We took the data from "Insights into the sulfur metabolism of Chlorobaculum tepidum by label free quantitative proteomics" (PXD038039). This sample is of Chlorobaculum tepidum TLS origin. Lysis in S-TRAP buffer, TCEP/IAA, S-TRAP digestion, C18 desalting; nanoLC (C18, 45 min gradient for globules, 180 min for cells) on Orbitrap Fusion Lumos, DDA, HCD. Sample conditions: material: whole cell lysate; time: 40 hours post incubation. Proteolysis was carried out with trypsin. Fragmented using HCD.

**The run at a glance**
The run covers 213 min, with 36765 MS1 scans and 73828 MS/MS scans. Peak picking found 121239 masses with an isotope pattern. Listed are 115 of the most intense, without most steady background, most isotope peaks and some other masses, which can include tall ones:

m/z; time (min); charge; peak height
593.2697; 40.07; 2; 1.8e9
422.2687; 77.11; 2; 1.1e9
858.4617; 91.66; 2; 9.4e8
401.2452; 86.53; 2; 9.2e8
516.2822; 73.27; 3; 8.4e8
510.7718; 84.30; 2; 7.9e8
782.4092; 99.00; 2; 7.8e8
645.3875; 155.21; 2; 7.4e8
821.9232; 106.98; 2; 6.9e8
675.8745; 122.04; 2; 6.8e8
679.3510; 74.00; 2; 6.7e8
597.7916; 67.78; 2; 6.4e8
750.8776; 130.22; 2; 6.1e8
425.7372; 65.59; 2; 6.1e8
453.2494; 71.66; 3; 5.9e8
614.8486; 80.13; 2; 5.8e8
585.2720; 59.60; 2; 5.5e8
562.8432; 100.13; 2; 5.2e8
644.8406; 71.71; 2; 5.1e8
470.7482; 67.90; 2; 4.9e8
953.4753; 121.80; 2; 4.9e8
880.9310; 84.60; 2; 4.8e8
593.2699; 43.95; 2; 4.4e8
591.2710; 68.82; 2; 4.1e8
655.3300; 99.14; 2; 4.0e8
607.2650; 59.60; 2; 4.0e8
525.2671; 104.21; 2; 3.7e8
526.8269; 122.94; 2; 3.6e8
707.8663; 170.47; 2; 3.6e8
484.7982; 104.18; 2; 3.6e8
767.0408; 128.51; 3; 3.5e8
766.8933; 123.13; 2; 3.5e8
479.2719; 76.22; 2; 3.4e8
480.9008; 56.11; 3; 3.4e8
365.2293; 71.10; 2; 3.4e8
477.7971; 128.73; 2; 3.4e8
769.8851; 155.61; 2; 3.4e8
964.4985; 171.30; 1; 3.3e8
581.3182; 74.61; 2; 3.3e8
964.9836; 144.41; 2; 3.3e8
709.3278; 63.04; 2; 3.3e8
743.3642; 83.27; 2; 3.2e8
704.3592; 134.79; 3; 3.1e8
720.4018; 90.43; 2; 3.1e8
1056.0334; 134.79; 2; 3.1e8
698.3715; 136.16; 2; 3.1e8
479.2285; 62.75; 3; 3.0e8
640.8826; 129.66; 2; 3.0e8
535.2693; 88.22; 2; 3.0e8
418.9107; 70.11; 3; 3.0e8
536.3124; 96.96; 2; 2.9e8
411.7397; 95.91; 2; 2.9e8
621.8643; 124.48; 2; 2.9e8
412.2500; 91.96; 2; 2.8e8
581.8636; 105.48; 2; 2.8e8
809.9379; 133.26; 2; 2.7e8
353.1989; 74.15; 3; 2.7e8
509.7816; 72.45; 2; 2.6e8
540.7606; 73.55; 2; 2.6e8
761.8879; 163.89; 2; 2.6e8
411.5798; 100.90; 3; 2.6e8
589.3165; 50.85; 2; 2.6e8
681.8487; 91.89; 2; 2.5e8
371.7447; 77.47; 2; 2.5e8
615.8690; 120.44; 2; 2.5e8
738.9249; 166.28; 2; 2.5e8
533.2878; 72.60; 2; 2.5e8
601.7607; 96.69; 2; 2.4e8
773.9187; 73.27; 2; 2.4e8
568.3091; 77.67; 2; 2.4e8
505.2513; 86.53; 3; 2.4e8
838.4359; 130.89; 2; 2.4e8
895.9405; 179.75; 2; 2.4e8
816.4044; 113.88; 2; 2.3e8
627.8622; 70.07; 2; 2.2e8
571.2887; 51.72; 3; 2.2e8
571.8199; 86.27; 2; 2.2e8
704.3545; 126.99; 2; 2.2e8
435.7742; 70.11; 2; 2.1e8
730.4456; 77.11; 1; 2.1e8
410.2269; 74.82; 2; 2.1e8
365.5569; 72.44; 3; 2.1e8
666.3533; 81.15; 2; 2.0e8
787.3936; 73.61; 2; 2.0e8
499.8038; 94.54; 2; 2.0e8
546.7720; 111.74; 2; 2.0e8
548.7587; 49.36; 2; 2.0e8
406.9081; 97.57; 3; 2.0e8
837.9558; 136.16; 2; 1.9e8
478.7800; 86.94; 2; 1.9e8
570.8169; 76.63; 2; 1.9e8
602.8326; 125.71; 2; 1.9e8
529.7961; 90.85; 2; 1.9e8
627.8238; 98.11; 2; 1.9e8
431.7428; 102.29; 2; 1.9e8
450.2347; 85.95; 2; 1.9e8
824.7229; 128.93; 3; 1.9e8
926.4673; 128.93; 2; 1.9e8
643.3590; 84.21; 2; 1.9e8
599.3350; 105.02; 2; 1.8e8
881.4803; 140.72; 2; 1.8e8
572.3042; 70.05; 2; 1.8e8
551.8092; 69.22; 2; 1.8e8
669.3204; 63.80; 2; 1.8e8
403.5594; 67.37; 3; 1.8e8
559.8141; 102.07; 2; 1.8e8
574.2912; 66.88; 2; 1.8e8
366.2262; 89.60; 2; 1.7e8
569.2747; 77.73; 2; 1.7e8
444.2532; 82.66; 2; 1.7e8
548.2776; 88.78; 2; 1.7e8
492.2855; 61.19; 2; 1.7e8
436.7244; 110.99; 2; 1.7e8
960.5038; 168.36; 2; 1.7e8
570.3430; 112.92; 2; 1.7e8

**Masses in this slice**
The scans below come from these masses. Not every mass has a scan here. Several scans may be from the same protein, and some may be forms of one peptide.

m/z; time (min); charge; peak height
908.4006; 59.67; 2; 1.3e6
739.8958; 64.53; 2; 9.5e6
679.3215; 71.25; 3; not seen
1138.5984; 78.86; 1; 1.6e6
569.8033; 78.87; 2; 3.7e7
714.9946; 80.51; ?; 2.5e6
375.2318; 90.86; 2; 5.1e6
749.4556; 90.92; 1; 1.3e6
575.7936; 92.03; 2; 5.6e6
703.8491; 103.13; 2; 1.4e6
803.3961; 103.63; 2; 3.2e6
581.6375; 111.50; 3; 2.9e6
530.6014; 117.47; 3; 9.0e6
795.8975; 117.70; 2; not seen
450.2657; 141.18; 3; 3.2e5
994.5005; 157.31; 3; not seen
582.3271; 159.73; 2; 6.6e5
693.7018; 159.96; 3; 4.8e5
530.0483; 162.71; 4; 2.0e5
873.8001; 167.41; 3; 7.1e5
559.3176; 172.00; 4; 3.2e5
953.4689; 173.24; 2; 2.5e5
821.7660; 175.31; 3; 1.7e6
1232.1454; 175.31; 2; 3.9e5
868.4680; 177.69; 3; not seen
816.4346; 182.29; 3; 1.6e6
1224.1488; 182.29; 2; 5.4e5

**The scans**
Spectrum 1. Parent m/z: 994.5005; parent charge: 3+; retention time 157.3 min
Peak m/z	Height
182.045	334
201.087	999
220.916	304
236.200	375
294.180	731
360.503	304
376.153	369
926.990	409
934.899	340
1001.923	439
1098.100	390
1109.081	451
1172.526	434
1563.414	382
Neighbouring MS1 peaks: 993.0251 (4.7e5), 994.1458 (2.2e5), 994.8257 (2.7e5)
Fragment assignments: 294.18 = y(2) +FK, 1109.08 = y(21)^2, 201.09 = b(2) +AE, 376.15 = int. IDM[Oxidation]
Candidate sequences:
#1 AEIDM[Oxidation]STVEPEGERLSAEGTVGVISLFK as its M+1 isotope 0.60
Source protein: Chaperone protein HtpG (htpG, Q8KE61), if the peptide is right

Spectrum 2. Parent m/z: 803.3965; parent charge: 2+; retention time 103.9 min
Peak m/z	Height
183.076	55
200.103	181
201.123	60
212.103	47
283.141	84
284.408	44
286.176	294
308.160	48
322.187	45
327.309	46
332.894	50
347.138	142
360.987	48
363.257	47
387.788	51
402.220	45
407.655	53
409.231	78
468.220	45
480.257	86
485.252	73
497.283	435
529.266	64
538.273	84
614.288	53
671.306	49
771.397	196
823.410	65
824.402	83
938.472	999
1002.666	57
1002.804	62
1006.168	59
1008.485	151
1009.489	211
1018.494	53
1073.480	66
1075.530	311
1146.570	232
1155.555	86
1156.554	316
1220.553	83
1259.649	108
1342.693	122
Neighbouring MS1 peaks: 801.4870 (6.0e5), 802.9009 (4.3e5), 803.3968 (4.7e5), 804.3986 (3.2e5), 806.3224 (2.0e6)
Fragment assignments: 322.19 = y(2) +FR, 485.25 = y(3) +Y, 614.29 = y(4) +E, 938.47 = y(7) +PNL, 1075.53 = y(8) +H, 538.27 = y(8)^2, 1146.57 = y(9) +A, 1259.65 = y(10) +L, 200.10 = b(2) +AQ, 347.14 = b(3) +M[Oxidation], 468.22 = y(3)-NH3, 823.41 = y(6)-H2O, 529.27 = y(8)-H2O^2, 1342.69 = y(11)-CH4SO, 183.08 = b(2)-NH3, 283.14 = b(3)-CH4SO, 771.40 = parent-CH4SO^2, 212.10 = int. PN
Candidate sequences:
#1 AQM[Oxidation]LAHPNLEYFR 0.99
Source protein: Chaperone protein HtpG (htpG, Q8KE61)

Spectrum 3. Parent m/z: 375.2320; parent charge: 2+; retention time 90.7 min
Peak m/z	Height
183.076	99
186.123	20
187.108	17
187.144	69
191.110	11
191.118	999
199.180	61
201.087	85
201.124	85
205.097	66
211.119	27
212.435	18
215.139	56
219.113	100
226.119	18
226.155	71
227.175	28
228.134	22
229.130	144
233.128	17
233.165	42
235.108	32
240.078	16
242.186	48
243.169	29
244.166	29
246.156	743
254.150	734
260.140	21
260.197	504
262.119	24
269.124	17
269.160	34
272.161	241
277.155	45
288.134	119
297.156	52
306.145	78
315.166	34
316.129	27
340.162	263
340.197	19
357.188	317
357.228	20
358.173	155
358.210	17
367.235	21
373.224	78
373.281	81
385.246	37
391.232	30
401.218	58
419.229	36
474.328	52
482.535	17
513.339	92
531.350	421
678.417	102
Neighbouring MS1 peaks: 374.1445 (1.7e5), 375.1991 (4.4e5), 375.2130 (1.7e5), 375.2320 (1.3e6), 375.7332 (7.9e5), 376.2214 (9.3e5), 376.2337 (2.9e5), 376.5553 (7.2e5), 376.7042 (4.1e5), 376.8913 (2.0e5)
Fragment assignments: 260.20 = y(2) +LK, 373.28 = y(3) +I, 474.33 = y(4) +T, 531.35 = y(5) +G, 678.42 = y(6) +F, 219.11 = b(2) +AF, 242.19 = y(2)-H2O, 243.17 = y(2)-NH3, 513.34 = y(5)-H2O, 191.12 = a(2), 254.15 = int. GTI-H2O, 272.16 = int. GTI, 288.13 = int. FGT-H2O, 306.15 = int. FGT, 385.25 = int. GTIL, 419.23 = int. FGTI
Candidate sequences:
#1 AFGTILK 0.99
Source protein: Chaperone protein HtpG (htpG, Q8KE61)

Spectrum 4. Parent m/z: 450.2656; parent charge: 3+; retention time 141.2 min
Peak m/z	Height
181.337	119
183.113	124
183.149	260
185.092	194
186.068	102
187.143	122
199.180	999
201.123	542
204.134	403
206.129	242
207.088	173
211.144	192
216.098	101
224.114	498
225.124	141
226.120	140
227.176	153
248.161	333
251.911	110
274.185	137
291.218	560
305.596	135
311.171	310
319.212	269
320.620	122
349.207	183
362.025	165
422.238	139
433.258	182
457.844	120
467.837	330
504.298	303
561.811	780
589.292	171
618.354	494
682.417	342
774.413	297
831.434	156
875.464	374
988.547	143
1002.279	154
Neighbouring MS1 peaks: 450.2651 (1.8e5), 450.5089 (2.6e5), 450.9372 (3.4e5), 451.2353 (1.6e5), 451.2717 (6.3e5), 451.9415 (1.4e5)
Fragment assignments: 248.16 = y(2) +TK, 349.21 = y(3) +T, 504.30 = y(8)^2, 561.81 = y(9)^2 +D, 618.35 = y(10)^2 +I, 227.18 = b(2) +LI, 199.18 = a(2)
Candidate sequences:
#1 LIDLLRFETTK 0.99
Source protein: Chaperone protein HtpG (htpG, Q8KE61)

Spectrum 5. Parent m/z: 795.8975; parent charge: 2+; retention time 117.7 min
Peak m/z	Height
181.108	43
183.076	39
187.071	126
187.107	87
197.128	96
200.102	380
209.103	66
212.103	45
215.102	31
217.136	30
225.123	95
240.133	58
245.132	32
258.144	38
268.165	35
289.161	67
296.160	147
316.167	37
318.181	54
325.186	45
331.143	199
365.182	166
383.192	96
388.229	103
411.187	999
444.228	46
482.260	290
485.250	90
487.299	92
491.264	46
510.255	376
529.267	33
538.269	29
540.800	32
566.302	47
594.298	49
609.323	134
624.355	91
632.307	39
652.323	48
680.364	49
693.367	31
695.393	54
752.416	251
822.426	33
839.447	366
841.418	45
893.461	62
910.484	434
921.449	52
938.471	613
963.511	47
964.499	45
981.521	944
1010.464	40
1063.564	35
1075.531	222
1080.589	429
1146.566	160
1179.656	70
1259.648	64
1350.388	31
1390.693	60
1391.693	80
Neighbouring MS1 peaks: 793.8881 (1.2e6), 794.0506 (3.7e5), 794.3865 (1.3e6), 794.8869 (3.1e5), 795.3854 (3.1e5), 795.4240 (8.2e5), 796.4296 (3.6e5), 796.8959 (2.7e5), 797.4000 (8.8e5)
Fragment assignments: 485.25 = y(3) +YFR, 841.42 = y(6) +NLE, 938.47 = y(7) +P, 1075.53 = y(8) +H, 538.27 = y(8)^2, 1146.57 = y(9) +A, 1259.65 = y(10) +L, 1390.69 = y(11) +M, 200.10 = b(2) +AQ, 331.14 = b(3) +M, 444.23 = b(4) +L, 652.32 = b(6) +AH, 921.45 = y(7)-NH3, 529.27 = y(8)-H2O^2, 183.08 = b(2)-NH3, 316.17 = int. MLA, 325.19 = int. PNL, 1391.69 = y(11) isotope
Candidate sequences:
#1 AQMLAHPNLEYFR as its M+1 isotope 0.99
Source protein: Chaperone protein HtpG (htpG, Q8KE61)

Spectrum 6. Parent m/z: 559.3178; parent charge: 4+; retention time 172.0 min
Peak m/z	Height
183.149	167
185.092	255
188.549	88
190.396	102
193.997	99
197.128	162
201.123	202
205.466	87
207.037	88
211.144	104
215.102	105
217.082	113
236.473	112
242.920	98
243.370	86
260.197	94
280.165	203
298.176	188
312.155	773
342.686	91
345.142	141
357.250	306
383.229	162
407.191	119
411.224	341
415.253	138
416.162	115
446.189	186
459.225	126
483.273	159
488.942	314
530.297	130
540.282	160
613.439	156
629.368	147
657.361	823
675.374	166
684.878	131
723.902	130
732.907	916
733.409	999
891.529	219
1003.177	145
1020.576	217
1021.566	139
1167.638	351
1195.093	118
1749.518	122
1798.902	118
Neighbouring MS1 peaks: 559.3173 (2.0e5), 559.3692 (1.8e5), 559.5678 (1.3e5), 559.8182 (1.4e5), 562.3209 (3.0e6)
Fragment assignments: 260.20 = y(2) +LK, 357.25 = y(3) +P, 613.44 = y(5) +KK, 891.53 = y(7) +YD, 1020.58 = y(8) +E, 1167.64 = y(9) +F, 732.91 = y(12)^2 +PSI, 488.94 = y(12)^3, 197.13 = b(2) +PV, 312.16 = b(3) +D, 411.22 = b(4) +V, 657.36 = b(6) +FV, 675.37 = y(11)-H2O^2, 723.90 = y(12)-H2O^2, 540.28 = b(5)-H2O, 383.23 = a(4), 629.37 = a(6), 183.15 = int. IP-CO, 185.09 = int. PS, 201.12 = int. SI, 211.14 = int. IP, 215.10 = int. VD, 280.17 = int. IPS-H2O, 298.18 = int. IPS, 407.19 = int. YDK, 733.41 = y(12)^2 isotope
Candidate sequences:
#1 PVDVFVIPSIFEYDKKPLK 0.99
Source protein: Chaperone protein HtpG (htpG, Q8KE61)

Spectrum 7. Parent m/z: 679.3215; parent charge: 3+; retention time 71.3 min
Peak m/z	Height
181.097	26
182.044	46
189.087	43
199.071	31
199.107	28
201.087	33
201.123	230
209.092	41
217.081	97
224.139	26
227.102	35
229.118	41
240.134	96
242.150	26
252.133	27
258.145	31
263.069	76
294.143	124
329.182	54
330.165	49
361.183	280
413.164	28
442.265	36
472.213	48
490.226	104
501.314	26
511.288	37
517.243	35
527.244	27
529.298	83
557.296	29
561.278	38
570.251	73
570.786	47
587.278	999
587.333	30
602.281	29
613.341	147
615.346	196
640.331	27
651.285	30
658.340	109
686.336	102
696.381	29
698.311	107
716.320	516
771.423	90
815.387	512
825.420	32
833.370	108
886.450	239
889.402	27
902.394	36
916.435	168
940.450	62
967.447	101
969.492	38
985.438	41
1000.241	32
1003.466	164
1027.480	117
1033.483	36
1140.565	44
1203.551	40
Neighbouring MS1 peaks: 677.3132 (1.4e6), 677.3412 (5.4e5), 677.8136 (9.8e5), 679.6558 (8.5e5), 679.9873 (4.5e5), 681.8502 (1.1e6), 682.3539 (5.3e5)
Fragment assignments: 361.18 = y(3) +GER, 181.10 = y(3)^2, 490.23 = y(4) +E, 587.28 = y(5) +P, 294.14 = y(5)^2, 716.32 = y(6) +E, 815.39 = y(7) +V, 916.44 = y(8) +T, 1003.47 = y(9) +S, 201.12 = b(2) +SI, 330.17 = b(3) +E, 529.30 = b(5) +KA, 658.34 = b(6) +E, 771.42 = b(7) +I, 886.45 = b(8) +D, 1033.48 = b(9) +M[Oxidation], 517.24 = b(9)^2, 472.21 = y(4)-H2O, 570.25 = y(5)-NH3, 698.31 = y(6)-H2O, 511.29 = b(5)-H2O, 640.33 = b(6)-H2O, 969.49 = b(9)-CH4SO, 1203.55 = b(11)-H2O, 602.28 = b(11)-H2O^2, 189.09 = int. ST, 199.11 = int. EP-CO, 201.09 = int. AE, 209.09 = int. EP-H2O, 227.10 = int. EP, 229.12 = int. ID, 240.13 = int. EK-H2O, 258.15 = int. EK, 263.07 = int. DM[Oxidation], 329.18 = int. EKA, 413.16 = int. EPEG, 442.27 = int. IEKA
Candidate sequences:
#1 SIEKAEIDM[Oxidation]STVEPEGER 0.99
Source protein: Chaperone protein HtpG (htpG, Q8KE61)

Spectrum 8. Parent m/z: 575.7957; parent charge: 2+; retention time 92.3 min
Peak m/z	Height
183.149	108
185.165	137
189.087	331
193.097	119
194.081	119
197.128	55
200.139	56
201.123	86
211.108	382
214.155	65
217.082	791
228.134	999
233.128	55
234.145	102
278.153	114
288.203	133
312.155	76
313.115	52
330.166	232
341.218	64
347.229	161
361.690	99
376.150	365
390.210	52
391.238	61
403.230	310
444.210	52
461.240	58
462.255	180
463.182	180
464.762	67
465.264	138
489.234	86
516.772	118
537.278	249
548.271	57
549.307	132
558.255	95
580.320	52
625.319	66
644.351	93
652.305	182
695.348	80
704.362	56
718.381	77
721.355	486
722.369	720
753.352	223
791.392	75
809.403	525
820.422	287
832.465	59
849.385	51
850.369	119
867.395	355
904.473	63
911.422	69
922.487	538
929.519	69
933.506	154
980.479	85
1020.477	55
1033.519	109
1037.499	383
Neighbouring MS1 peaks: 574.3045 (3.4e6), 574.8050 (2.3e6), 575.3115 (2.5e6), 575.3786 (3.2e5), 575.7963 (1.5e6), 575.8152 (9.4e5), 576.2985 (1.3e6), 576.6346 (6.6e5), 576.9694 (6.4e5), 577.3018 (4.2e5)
Fragment assignments: 390.21 = y(3) +TNR, 537.28 = y(4) +F, 652.31 = y(5) +D, 753.35 = y(6) +T, 867.40 = y(7) +N, 980.48 = y(8) +L, 1037.50 = y(9) +G, 849.39 = y(7)-H2O, 850.37 = y(7)-NH3, 1020.48 = y(9)-NH3
Candidate sequences:
#1 IGLNTDFTNR 0.99
Source protein: Chaperone protein HtpG (htpG, Q8KE61)
Likely also present: VQISPYDLSK [z=2] - 228.13 = b(2), 234.15 = y(2), 341.22 = b(3), 347.23 = y(3), 462.26 = y(4), 625.32 = y(5), 722.37 = y(6), 809.40 = y(7), 922.49 = y(8)

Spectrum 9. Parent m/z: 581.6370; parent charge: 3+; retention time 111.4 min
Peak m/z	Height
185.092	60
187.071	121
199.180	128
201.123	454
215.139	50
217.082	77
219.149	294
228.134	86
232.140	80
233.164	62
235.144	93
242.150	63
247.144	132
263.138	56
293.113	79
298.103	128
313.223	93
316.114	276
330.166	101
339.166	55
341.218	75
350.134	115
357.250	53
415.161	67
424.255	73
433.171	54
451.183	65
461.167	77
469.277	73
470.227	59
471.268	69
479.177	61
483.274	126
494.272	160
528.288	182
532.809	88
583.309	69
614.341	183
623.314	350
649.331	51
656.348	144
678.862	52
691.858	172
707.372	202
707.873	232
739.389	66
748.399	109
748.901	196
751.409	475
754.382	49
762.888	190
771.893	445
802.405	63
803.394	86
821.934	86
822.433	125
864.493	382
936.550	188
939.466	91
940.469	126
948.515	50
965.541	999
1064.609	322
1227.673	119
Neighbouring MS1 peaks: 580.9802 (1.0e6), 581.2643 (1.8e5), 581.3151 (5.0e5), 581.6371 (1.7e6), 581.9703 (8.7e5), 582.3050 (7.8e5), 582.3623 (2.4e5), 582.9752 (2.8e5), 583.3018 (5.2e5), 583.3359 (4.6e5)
Fragment assignments: 232.14 = y(2) +GR, 494.27 = y(4) +YV, 623.31 = y(5) +E, 751.41 = y(6) +K, 864.49 = y(7) +L, 965.54 = y(8) +T, 483.27 = y(8)^2, 1064.61 = y(9) +V, 532.81 = y(9)^2, 1227.67 = y(10) +Y, 614.34 = y(10)^2, 678.86 = y(11)^2 +E, 707.37 = y(12)^2 +G, 771.89 = y(13)^2 +E, 201.12 = b(2) +TV, 330.17 = b(3) +E, 948.52 = y(8)-NH3, 762.89 = y(13)-H2O^2, 187.07 = int. EG, 215.14 = int. TL, 235.14 = int. YV-CO, 263.14 = int. YV, 293.11 = int. EY, 298.10 = int. EGE-H2O, 316.11 = int. EGE, 350.13 = int. GEY, 479.18 = int. EGEY, 707.87 = y(12)^2 isotope
Candidate sequences:
#1 TVEGEYVTLKEYVGR 0.99
Source protein: Chaperone protein HtpG (htpG, Q8KE61)

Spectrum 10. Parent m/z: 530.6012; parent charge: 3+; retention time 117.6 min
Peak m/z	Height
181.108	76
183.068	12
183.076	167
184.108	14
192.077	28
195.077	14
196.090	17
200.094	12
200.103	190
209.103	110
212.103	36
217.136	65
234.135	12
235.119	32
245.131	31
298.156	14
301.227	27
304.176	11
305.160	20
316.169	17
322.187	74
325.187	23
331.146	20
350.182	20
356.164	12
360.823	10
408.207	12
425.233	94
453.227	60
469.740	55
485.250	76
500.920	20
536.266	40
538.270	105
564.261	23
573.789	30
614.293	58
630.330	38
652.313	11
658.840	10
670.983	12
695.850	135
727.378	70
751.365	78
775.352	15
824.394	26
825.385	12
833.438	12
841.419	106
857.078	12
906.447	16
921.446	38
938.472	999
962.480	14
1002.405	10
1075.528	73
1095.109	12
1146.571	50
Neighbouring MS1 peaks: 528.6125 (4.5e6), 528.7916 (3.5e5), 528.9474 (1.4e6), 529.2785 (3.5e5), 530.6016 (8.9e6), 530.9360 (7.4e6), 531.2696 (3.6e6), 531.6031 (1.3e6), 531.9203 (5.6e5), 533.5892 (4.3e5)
Against scan 2, the neutral mass is about 16.00 Da lighter. Recurring here: scan 2's b(2), y(2), y(3), y(4), y(7), y(8), y(8)^2 and y(9). Moved by the same mass: that scan's b(3) to 331.15.
Fragment assignments: 322.19 = y(2) +FR, 485.25 = y(3) +Y, 614.29 = y(4) +E, 727.38 = y(5) +L, 841.42 = y(6) +N, 938.47 = y(7) +P, 469.74 = y(7)^2, 1075.53 = y(8) +H, 538.27 = y(8)^2, 1146.57 = y(9) +A, 573.79 = y(9)^2, 630.33 = y(10)^2 +L, 695.85 = y(11)^2 +M, 200.10 = b(2) +AQ, 331.15 = b(3) +M, 304.18 = y(2)-H2O, 305.16 = y(2)-NH3, 824.39 = y(6)-NH3, 921.45 = y(7)-NH3, 751.37 = y(12)-NH3^2, 183.08 = b(2)-NH3, 181.11 = int. AH-CO, 184.11 = int. PN-CO, 209.10 = int. AH, 212.10 = int. PN, 217.14 = int. ML-CO, 235.12 = int. HP, 245.13 = int. ML, 316.17 = int. MLA, 325.19 = int. PNL, 453.23 = int. MLAH
Candidate sequences:
#1 AQMLAHPNLEYFR 0.99
Source protein: Chaperone protein HtpG (htpG, Q8KE61)

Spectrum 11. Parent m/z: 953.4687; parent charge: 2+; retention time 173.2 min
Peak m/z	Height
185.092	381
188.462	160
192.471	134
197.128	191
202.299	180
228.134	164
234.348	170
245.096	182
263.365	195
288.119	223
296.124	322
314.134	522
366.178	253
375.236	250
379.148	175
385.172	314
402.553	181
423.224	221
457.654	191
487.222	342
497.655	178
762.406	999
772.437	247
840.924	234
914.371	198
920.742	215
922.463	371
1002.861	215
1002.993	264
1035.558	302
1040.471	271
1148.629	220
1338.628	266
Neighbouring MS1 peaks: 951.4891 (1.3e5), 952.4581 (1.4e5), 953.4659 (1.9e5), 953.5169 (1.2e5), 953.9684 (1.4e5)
Fragment assignments: 922.46 = y(8), 1148.63 = y(10) +LL, 185.09 = b(2) +PS, 314.13 = b(3) +E, 385.17 = b(4) +A, 296.12 = b(3)-H2O, 288.12 = int. SEA, 487.22 = int. PM[Oxidation]EL
Candidate sequences:
#1 PSEAPM[Oxidation]ELLYNQGALEK 0.90
Source protein: Chaperone protein HtpG (htpG, Q8KE61)

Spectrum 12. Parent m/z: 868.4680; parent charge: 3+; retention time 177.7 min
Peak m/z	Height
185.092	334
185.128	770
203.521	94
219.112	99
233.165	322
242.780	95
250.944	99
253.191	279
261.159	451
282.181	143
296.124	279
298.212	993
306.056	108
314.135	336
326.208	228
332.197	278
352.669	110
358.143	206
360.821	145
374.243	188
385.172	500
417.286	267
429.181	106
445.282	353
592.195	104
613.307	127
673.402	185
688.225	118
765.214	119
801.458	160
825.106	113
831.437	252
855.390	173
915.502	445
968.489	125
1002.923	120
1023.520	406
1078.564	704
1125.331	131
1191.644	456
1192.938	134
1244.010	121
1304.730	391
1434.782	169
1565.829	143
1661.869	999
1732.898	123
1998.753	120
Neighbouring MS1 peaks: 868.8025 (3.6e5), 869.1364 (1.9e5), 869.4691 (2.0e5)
Fragment assignments: 673.40 = y(6), 801.46 = y(7) +Q, 915.50 = y(8) +N, 1078.56 = y(9) +Y, 1191.64 = y(10) +L, 1304.73 = y(11) +L, 1661.87 = y(14) +PME, 831.44 = y(14)^2, 1732.90 = y(15) +A, 1023.52 = y(18)^2 +PSE, 185.13 = b(2) +AL, 298.21 = b(3) +L, 445.28 = b(4) +F, 417.29 = a(4), 185.09 = int. PS, 233.17 = int. LF-CO, 261.16 = int. LF, 296.12 = int. PSE-H2O, 314.14 = int. PSE, 358.14 = int. PME, 374.24 = int. LLF, 385.17 = int. PSEA, 429.18 = int. EAPM
Candidate sequences:
#1 ALLFIPSEAPMELLYNQGALEKR 0.99
Source protein: Chaperone protein HtpG (htpG, Q8KE61)

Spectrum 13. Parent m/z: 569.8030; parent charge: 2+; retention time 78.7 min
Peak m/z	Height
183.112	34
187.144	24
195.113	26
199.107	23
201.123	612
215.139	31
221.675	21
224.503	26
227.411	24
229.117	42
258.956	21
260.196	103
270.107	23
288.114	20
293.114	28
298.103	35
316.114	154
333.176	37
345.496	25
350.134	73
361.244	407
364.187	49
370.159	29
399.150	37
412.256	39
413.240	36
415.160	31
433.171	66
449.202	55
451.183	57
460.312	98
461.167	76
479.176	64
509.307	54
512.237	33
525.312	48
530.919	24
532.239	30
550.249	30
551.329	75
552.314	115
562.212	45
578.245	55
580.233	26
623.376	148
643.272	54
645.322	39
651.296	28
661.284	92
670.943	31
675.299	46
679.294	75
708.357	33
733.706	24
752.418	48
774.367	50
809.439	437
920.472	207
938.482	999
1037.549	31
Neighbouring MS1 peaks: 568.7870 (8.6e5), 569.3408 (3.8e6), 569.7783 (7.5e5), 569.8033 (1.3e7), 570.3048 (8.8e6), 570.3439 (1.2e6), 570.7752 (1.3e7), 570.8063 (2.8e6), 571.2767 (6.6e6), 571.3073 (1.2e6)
Relative to scan 9, this peptide measures about 604.30 Da lighter. Recurring here: that scan's b(2). Shifted by that mass: scan 9's y(7) to 260.20 (y(2) here), y(8) to 361.24 (y(3) here), y(9) to 460.31 (y(4) here), y(10) to 623.38 (y(5) here).
Fragment assignments: 260.20 = y(2) +LK, 361.24 = y(3) +T, 460.31 = y(4) +V, 623.38 = y(5) +Y, 752.42 = y(6) +E, 809.44 = y(7) +G, 938.48 = y(8) +E, 1037.55 = y(9) +V, 201.12 = b(2) +TV, 679.29 = b(6), 920.47 = y(8)-H2O, 183.11 = b(2)-H2O, 661.28 = b(6)-H2O, 651.30 = a(6), 187.14 = int. TL-CO, 215.14 = int. TL, 229.12 = int. VE, 293.11 = int. EY, 298.10 = int. EGE-H2O, 316.11 = int. EGE, 350.13 = int. GEY, 364.19 = int. YVT, 449.20 = int. GEYV, 479.18 = int. EGEY
Candidate sequences:
#1 TVEGEYVTLK 0.99
Source protein: Chaperone protein HtpG (htpG, Q8KE61)

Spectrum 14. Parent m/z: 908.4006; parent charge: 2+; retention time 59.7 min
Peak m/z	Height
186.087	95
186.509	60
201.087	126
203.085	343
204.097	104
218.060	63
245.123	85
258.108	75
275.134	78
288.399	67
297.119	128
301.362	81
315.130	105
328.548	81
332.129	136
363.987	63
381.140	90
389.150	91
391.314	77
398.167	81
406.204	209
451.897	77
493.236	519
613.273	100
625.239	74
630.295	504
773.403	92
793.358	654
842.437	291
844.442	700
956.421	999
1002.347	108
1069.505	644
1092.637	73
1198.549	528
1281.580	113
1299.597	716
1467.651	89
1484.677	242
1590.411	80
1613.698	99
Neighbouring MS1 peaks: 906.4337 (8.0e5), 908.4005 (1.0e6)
Fragment assignments: 406.20 = y(4), 493.24 = y(5) +S, 630.30 = y(6) +H, 793.36 = y(7) +Y, 956.42 = y(8) +Y, 1069.51 = y(9) +I, 1198.55 = y(10) +E, 1299.60 = y(11) +T, 1484.68 = y(13) +GQ, 203.09 = b(2) +MA, 332.13 = b(3) +E, 389.15 = b(4) +G, 245.12 = y(2)-NH3, 613.27 = y(6)-NH3, 1281.58 = y(11)-H2O, 1467.65 = y(13)-NH3, 186.09 = int. GQ, 201.09 = int. AE, 258.11 = int. AEG, 297.12 = int. EGQ-H2O, 315.13 = int. EGQ
Candidate sequences:
#1 MAEGQTEIYYHSGSSR 0.99
Source protein: Chaperone protein HtpG (htpG, Q8KE61)

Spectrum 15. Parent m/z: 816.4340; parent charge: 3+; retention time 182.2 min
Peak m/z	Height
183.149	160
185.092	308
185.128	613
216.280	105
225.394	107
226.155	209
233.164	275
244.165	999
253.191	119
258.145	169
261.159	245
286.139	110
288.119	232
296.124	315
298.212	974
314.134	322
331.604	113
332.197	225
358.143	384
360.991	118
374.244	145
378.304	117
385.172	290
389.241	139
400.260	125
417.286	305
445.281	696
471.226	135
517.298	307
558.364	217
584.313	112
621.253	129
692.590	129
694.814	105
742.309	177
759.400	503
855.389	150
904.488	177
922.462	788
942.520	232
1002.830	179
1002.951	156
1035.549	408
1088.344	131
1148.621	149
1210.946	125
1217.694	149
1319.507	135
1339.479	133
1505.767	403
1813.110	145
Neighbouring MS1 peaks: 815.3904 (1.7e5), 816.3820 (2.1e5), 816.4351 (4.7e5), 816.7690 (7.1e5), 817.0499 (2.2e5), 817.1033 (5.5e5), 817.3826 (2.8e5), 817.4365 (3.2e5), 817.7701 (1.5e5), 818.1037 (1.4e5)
Compared with scan 12, the neutral mass is about 156.10 Da lighter. Recurring here: scan 12's b(2), b(3) and b(4). Moved by the same mass: that scan's y(6) to 517.30 (y(5) here), y(8) to 759.40 (y(7) here), y(9) to 922.46 (y(8) here), y(10) to 1035.55 (y(9) here), y(11) to 1148.62 (y(10) here).
Fragment assignments: 389.24 = y(3) +LEK, 517.30 = y(5) +GA, 759.40 = y(7) +NQ, 922.46 = y(8) +Y, 1035.55 = y(9) +L, 1148.62 = y(10) +L, 1505.77 = y(13) +PME, 185.13 = b(2) +AL, 298.21 = b(3) +L, 445.28 = b(4) +F, 558.36 = b(5) +I, 942.52 = b(9), 258.15 = y(2)-H2O, 417.29 = a(4), 185.09 = int. PS, 233.16 = int. LF-CO, 261.16 = int. LF, 288.12 = int. SEA, 296.12 = int. PSE-H2O, 314.13 = int. PSE, 358.14 = int. PME, 374.24 = int. LLF, 385.17 = int. PSEA, 471.23 = int. PMEL, 584.31 = int. PMELL
Candidate sequences:
#1 ALLFIPSEAPMELLYNQGALEK 0.99
Source protein: Chaperone protein HtpG (htpG, Q8KE61)

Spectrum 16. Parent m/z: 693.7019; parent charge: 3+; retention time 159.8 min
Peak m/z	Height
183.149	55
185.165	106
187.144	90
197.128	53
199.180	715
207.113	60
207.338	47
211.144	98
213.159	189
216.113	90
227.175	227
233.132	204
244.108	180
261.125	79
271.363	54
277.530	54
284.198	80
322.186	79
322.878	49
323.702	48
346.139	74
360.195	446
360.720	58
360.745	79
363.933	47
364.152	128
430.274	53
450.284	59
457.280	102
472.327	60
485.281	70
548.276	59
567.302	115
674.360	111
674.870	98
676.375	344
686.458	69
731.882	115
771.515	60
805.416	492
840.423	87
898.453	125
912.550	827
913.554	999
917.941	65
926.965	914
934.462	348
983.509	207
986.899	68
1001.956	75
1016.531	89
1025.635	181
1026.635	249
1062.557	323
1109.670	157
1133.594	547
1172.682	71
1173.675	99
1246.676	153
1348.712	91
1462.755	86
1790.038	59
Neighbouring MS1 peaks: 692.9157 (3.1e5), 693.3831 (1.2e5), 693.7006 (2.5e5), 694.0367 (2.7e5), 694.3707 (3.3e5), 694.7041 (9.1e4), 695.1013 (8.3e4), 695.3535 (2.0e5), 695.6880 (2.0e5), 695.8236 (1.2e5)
Fragment assignments: 322.19 = y(2) +FR, 450.28 = y(3) +K, 676.38 = y(5) +PE, 805.42 = y(6) +E, 934.46 = y(7) +E, 1062.56 = y(8) +K, 1133.59 = y(9) +A, 567.30 = y(9)^2, 1246.68 = y(10) +I, 674.36 = y(11)^2 +T, 1462.76 = y(12) +D, 731.88 = y(12)^2, 898.45 = y(14)^2 +WF, 926.97 = y(15)^2 +G, 983.51 = y(16)^2 +L, 227.18 = b(2) +LL, 284.20 = b(3) +G, 199.18 = a(2), 216.11 = int. GW-CO, 244.11 = int. GW, 346.14 = int. FDT-H2O, 364.15 = int. FDT
Candidate sequences:
#1 LLGWFDTIAKEEPEKFR 0.99
Source protein: Chaperone protein HtpG (htpG, Q8KE61)
Likely also present: IVM[Oxidation]LPETIALLR [z=2] - 213.16 = b(2), 360.20 = b(3), 472.33 = y(4), 686.46 = y(6), 912.55 = y(8), 1025.64 = y(9)

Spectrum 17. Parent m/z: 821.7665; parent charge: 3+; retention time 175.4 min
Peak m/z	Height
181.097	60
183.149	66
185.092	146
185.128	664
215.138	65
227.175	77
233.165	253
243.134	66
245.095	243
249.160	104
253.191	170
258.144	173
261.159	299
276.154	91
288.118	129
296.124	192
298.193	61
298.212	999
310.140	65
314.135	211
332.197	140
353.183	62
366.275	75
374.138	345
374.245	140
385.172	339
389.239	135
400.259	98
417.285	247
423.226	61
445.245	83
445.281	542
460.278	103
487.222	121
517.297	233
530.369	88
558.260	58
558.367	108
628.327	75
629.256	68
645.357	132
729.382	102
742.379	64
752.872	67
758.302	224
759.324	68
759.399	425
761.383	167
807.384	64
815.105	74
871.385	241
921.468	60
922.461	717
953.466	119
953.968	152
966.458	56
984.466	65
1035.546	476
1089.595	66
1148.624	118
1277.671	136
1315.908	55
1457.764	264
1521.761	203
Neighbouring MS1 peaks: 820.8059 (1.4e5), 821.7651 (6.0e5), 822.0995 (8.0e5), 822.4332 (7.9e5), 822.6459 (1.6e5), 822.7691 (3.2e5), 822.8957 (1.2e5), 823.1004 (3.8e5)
Compared with scan 15, this peptide measures about 16.00 Da heavier. Shared peaks include scan 15's b(4), b(5), y(3), y(5), y(7), y(8), y(9) and y(10). Moved by the same mass: that scan's y(13) to 1521.76.
Fragment assignments: 276.15 = y(2) +EK, 389.24 = y(3) +L, 460.28 = y(4) +A, 517.30 = y(5) +G, 645.36 = y(6) +Q, 759.40 = y(7) +N, 922.46 = y(8) +Y, 1035.55 = y(9) +L, 1148.62 = y(10) +L, 1277.67 = y(11) +E, 1521.76 = y(13) +PM[Oxidation], 761.38 = y(13)^2, 953.47 = y(17)^2, 185.13 = b(2) +AL, 298.21 = b(3) +L, 445.28 = b(4) +F, 558.37 = b(5) +I, 258.14 = y(2)-H2O, 628.33 = y(6)-NH3, 742.38 = y(7)-NH3, 1457.76 = y(13)-CH4SO, 729.38 = y(13)-CH4SO^2, 752.87 = y(13)-NH3^2, 921.47 = y(17)-CH4SO^2, 417.29 = a(4), 530.37 = a(5), 185.09 = int. PS, 215.14 = int. EL-CO, 227.18 = int. LL, 233.17 = int. LF-CO, 243.13 = int. EL, 245.10 = int. PM[Oxidation], 261.16 = int. LF, 288.12 = int. SEA, 296.12 = int. PSE-H2O, 314.14 = int. PSE, 374.14 = int. PM[Oxidation]E, 374.25 = int. LLF, 385.17 = int. PSEA, 445.25 = int. FIPS, 487.22 = int. PM[Oxidation]EL, 629.26 = int. PSEAPM[Oxidation], 953.97 = y(17)^2 isotope
Candidate sequences:
#1 ALLFIPSEAPM[Oxidation]ELLYNQGALEK 0.99
Source protein: Chaperone protein HtpG (htpG, Q8KE61)

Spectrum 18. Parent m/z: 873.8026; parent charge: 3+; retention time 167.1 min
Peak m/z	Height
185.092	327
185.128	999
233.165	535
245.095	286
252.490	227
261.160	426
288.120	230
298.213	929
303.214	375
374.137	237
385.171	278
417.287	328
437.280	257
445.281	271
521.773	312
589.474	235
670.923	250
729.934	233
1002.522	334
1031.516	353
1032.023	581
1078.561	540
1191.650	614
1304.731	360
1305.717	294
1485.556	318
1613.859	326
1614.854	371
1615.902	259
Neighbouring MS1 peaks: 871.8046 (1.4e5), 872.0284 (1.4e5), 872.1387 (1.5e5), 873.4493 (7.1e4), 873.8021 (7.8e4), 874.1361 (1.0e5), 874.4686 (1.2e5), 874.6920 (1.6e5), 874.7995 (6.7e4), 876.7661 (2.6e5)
Against scan 12, this peptide measures about 16.00 Da heavier. The peaks in common include that scan's b(2), b(3), b(4), y(9), y(10) and y(11). Shifted by that mass, divided by the ion's charge: scan 12's y(18)^2 to 1031.52.
Fragment assignments: 303.21 = y(2) +KR, 1078.56 = y(9), 1191.65 = y(10) +L, 1304.73 = y(11) +L, 1031.52 = y(18)^2, 185.13 = b(2) +AL, 298.21 = b(3) +L, 445.28 = b(4) +F, 1613.86 = y(14)-CH4SO, 417.29 = a(4), 185.09 = int. PS, 233.17 = int. LF-CO, 245.10 = int. PM[Oxidation], 261.16 = int. LF, 288.12 = int. SEA, 374.14 = int. PM[Oxidation]E, 385.17 = int. PSEA, 1032.02 = y(18)^2 isotope, 1614.85 = y(14)-CH4SO isotope
Candidate sequences:
#1 ALLFIPSEAPM[Oxidation]ELLYNQGALEKR 0.90
Source protein: Chaperone protein HtpG (htpG, Q8KE61)

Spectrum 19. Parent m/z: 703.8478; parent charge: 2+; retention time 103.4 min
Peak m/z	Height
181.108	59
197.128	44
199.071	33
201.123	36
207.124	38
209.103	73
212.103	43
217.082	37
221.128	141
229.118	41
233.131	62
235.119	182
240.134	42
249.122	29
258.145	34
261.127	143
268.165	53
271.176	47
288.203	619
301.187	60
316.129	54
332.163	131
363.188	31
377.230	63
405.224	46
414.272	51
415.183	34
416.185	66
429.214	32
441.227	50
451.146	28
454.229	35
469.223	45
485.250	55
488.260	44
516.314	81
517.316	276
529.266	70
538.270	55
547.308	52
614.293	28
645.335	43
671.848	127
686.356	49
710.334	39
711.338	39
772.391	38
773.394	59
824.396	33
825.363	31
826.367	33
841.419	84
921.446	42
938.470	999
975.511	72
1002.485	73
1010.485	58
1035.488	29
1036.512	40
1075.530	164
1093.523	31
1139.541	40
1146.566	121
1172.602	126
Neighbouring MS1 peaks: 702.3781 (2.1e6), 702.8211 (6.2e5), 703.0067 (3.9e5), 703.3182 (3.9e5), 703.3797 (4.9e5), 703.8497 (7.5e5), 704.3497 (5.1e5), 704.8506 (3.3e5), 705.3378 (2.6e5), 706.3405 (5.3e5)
Against scan 2, the neutral mass is about 199.10 Da lighter. The peaks in common include scan 2's y(3), y(4), y(7), y(8), y(8)^2 and y(9).
Fragment assignments: 485.25 = y(3) +YFR, 614.29 = y(4) +E, 841.42 = y(6) +NL, 938.47 = y(7) +P, 1075.53 = y(8) +H, 538.27 = y(8)^2, 1146.57 = y(9) +A, 261.13 = b(2) +M[Oxidation]L, 332.16 = b(3) +A, 469.22 = b(4) +H, 824.40 = y(6)-NH3, 921.45 = y(7)-NH3, 529.27 = y(8)-H2O^2, 197.13 = b(2)-CH4SO, 268.17 = b(3)-CH4SO, 405.22 = b(4)-CH4SO, 233.13 = a(2), 441.23 = a(4), 671.85 = parent-CH4SO^2, 454.23 = int. PNLE
Candidate sequences:
#1 M[Oxidation]LAHPNLEYFR 0.99
Source protein: Chaperone protein HtpG (htpG, Q8KE61)

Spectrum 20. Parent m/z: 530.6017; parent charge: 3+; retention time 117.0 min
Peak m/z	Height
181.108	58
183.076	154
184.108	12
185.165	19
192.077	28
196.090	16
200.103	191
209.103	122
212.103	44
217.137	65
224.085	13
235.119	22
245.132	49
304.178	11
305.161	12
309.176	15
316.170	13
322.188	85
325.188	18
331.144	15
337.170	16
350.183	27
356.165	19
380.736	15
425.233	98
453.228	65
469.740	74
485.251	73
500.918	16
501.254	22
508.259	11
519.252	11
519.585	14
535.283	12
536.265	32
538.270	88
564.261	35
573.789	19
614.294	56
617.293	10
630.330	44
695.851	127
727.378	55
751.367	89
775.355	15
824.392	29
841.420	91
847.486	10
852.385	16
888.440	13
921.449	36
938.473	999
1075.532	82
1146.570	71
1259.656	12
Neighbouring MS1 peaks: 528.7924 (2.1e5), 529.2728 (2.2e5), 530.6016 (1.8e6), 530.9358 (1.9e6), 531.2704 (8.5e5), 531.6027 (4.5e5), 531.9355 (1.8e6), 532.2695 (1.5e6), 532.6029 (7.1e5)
Same precursor as scan 10. Recurring here: that scan's y(7), y(7)^2, y(8), y(8)^2, y(9), y(9)^2, y(10)^2 and y(11)^2.
Fragment assignments: 322.19 = y(2) +FR, 485.25 = y(3) +Y, 614.29 = y(4) +E, 727.38 = y(5) +L, 841.42 = y(6) +N, 938.47 = y(7) +P, 469.74 = y(7)^2, 1075.53 = y(8) +H, 538.27 = y(8)^2, 1146.57 = y(9) +A, 573.79 = y(9)^2, 1259.66 = y(10) +L, 630.33 = y(10)^2, 695.85 = y(11)^2 +M, 200.10 = b(2) +AQ, 331.14 = b(3) +M, 304.18 = y(2)-H2O, 305.16 = y(2)-NH3, 824.39 = y(6)-NH3, 921.45 = y(7)-NH3, 751.37 = y(12)-NH3^2, 183.08 = b(2)-NH3, 181.11 = int. AH-CO, 184.11 = int. PN-CO, 209.10 = int. AH, 212.10 = int. PN, 217.14 = int. ML-CO, 235.12 = int. HP, 245.13 = int. ML, 316.17 = int. MLA, 325.19 = int. PNL, 453.23 = int. MLAH, 617.29 = int. PNLEY
Candidate sequences:
#1 AQMLAHPNLEYFR 0.99
Source protein: Chaperone protein HtpG (htpG, Q8KE61)

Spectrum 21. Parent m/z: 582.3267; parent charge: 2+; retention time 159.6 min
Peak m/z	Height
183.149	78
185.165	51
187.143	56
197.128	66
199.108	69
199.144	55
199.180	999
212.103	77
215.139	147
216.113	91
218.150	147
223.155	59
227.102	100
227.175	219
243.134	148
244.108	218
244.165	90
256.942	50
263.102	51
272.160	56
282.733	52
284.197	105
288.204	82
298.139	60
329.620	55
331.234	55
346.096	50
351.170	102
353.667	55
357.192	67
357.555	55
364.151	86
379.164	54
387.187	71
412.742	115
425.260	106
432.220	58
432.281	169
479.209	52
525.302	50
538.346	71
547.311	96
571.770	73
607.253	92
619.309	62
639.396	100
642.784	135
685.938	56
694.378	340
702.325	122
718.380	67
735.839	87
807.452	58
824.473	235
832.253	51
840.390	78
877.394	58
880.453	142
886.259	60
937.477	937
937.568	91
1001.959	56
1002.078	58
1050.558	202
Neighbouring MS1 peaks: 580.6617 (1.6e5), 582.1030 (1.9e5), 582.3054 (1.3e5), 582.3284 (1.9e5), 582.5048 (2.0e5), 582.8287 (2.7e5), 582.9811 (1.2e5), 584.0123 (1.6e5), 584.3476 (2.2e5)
Against scan 16, the neutral mass is about 915.45 Da lighter. The peaks in common include that scan's b(2) and b(3). Moved by the same mass: that scan's y(9) to 218.15 (y(2) here), y(10) to 331.23 (y(3) here), y(12) to 547.31 (y(5) here).
Fragment assignments: 218.15 = y(2) +AK, 331.23 = y(3) +I, 432.28 = y(4) +T, 547.31 = y(5) +D, 694.38 = y(6) +F, 880.45 = y(7) +W, 937.48 = y(8) +G, 1050.56 = y(9) +L, 227.18 = b(2) +LL, 284.20 = b(3) +G, 432.22 = y(7)-NH3^2, 199.18 = a(2), 187.14 = int. TI-CO, 197.13 = int. TI-H2O, 215.14 = int. TI, 216.11 = int. GW-CO, 244.11 = int. GW, 263.10 = int. FD, 357.19 = int. LGW, 364.15 = int. FDT
Candidate sequences:
#1 LLGWFDTIAK 0.99
Source protein: Chaperone protein HtpG (htpG, Q8KE61)

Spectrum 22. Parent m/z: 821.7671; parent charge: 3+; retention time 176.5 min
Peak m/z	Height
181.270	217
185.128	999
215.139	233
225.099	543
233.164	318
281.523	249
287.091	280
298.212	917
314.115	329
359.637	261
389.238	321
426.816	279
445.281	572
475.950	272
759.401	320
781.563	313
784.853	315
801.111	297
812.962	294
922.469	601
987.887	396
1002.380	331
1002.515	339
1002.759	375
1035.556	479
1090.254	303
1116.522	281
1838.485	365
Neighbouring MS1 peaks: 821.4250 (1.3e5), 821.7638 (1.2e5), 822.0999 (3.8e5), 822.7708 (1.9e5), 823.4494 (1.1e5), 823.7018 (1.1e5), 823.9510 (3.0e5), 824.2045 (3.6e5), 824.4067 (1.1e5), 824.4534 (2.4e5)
Same precursor as scan 17. Recurring here: that scan's b(2), b(3), b(4), y(3), y(7), y(8) and y(9).
Fragment assignments: 389.24 = y(3) +LEK, 759.40 = y(7), 922.47 = y(8) +Y, 1035.56 = y(9) +L, 185.13 = b(2) +AL, 298.21 = b(3) +L, 445.28 = b(4) +F
Candidate sequences:
#1 ALLFIPSEAPM[Oxidation]ELLYNQGALEK 0.90
Source protein: Chaperone protein HtpG (htpG, Q8KE61)

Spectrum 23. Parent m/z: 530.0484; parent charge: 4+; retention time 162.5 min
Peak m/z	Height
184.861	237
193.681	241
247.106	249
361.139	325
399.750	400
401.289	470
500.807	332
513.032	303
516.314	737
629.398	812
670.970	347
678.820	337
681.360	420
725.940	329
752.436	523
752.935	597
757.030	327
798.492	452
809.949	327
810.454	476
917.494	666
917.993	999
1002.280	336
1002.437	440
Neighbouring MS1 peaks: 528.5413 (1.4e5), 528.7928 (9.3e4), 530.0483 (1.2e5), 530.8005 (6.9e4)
Fragment assignments: 401.29 = y(3) +LLR, 516.31 = y(4) +D, 629.40 = y(5) +I, 752.44 = y(12)^2, 809.95 = y(13)^2 +D, 917.49 = y(15)^2 +NT, 752.94 = y(12)^2 isotope, 810.45 = y(13)^2 isotope, 917.99 = y(15)^2 isotope
Candidate sequences:
#1 IGLNTDFTNRDKLIDLLR 0.90
Source protein: Chaperone protein HtpG (htpG, Q8KE61)

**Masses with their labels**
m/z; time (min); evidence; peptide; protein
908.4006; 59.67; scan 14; MAEGQTEIYYHSGSSR; htpG
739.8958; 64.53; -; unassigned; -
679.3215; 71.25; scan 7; SIEKAEIDM[Oxidation]STVEPEGER; htpG
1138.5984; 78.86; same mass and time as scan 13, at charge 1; TVEGEYVTLK; htpG
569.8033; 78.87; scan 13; TVEGEYVTLK; htpG
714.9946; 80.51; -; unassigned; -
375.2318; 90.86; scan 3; AFGTILK; htpG
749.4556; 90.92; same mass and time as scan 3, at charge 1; AFGTILK; htpG
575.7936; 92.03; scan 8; IGLNTDFTNR; htpG
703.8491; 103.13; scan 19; M[Oxidation]LAHPNLEYFR; htpG
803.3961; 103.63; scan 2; AQM[Oxidation]LAHPNLEYFR; htpG
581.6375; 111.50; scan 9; TVEGEYVTLKEYVGR; htpG
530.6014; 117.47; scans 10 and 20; AQMLAHPNLEYFR; htpG
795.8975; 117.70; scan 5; AQMLAHPNLEYFR as its M+1 isotope; htpG
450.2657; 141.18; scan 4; LIDLLRFETTK; htpG
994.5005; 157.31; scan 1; AEIDM[Oxidation]STVEPEGERLSAEGTVGVISLFK as its M+1 isotope (uncertain); htpG, if the peptide is right
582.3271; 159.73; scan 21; LLGWFDTIAK; htpG
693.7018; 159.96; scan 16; LLGWFDTIAKEEPEKFR; htpG
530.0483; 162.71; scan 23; IGLNTDFTNRDKLIDLLR; htpG
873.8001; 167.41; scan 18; ALLFIPSEAPM[Oxidation]ELLYNQGALEKR; htpG
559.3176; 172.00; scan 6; PVDVFVIPSIFEYDKKPLK; htpG
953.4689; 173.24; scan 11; PSEAPM[Oxidation]ELLYNQGALEK; htpG
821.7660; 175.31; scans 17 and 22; ALLFIPSEAPM[Oxidation]ELLYNQGALEK; htpG
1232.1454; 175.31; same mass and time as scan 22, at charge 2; ALLFIPSEAPM[Oxidation]ELLYNQGALEK; htpG
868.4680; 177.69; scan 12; ALLFIPSEAPMELLYNQGALEKR; htpG
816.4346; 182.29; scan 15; ALLFIPSEAPMELLYNQGALEK; htpG
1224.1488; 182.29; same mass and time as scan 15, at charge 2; ALLFIPSEAPMELLYNQGALEK; htpG

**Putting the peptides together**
- Scans 2, 3, 4, 5, 6, 7, 8, 9, 10, 11, 12, 13, 14, 15, 16, 17, 18, 19, 20, 21, 22 and 23: 16 peptides of Chaperone protein HtpG (htpG, Q8KE61). These scans cover residues 272-294, 355-371, 376-449 and 461-497 of its 629 residues. Scan 1 may belong here too.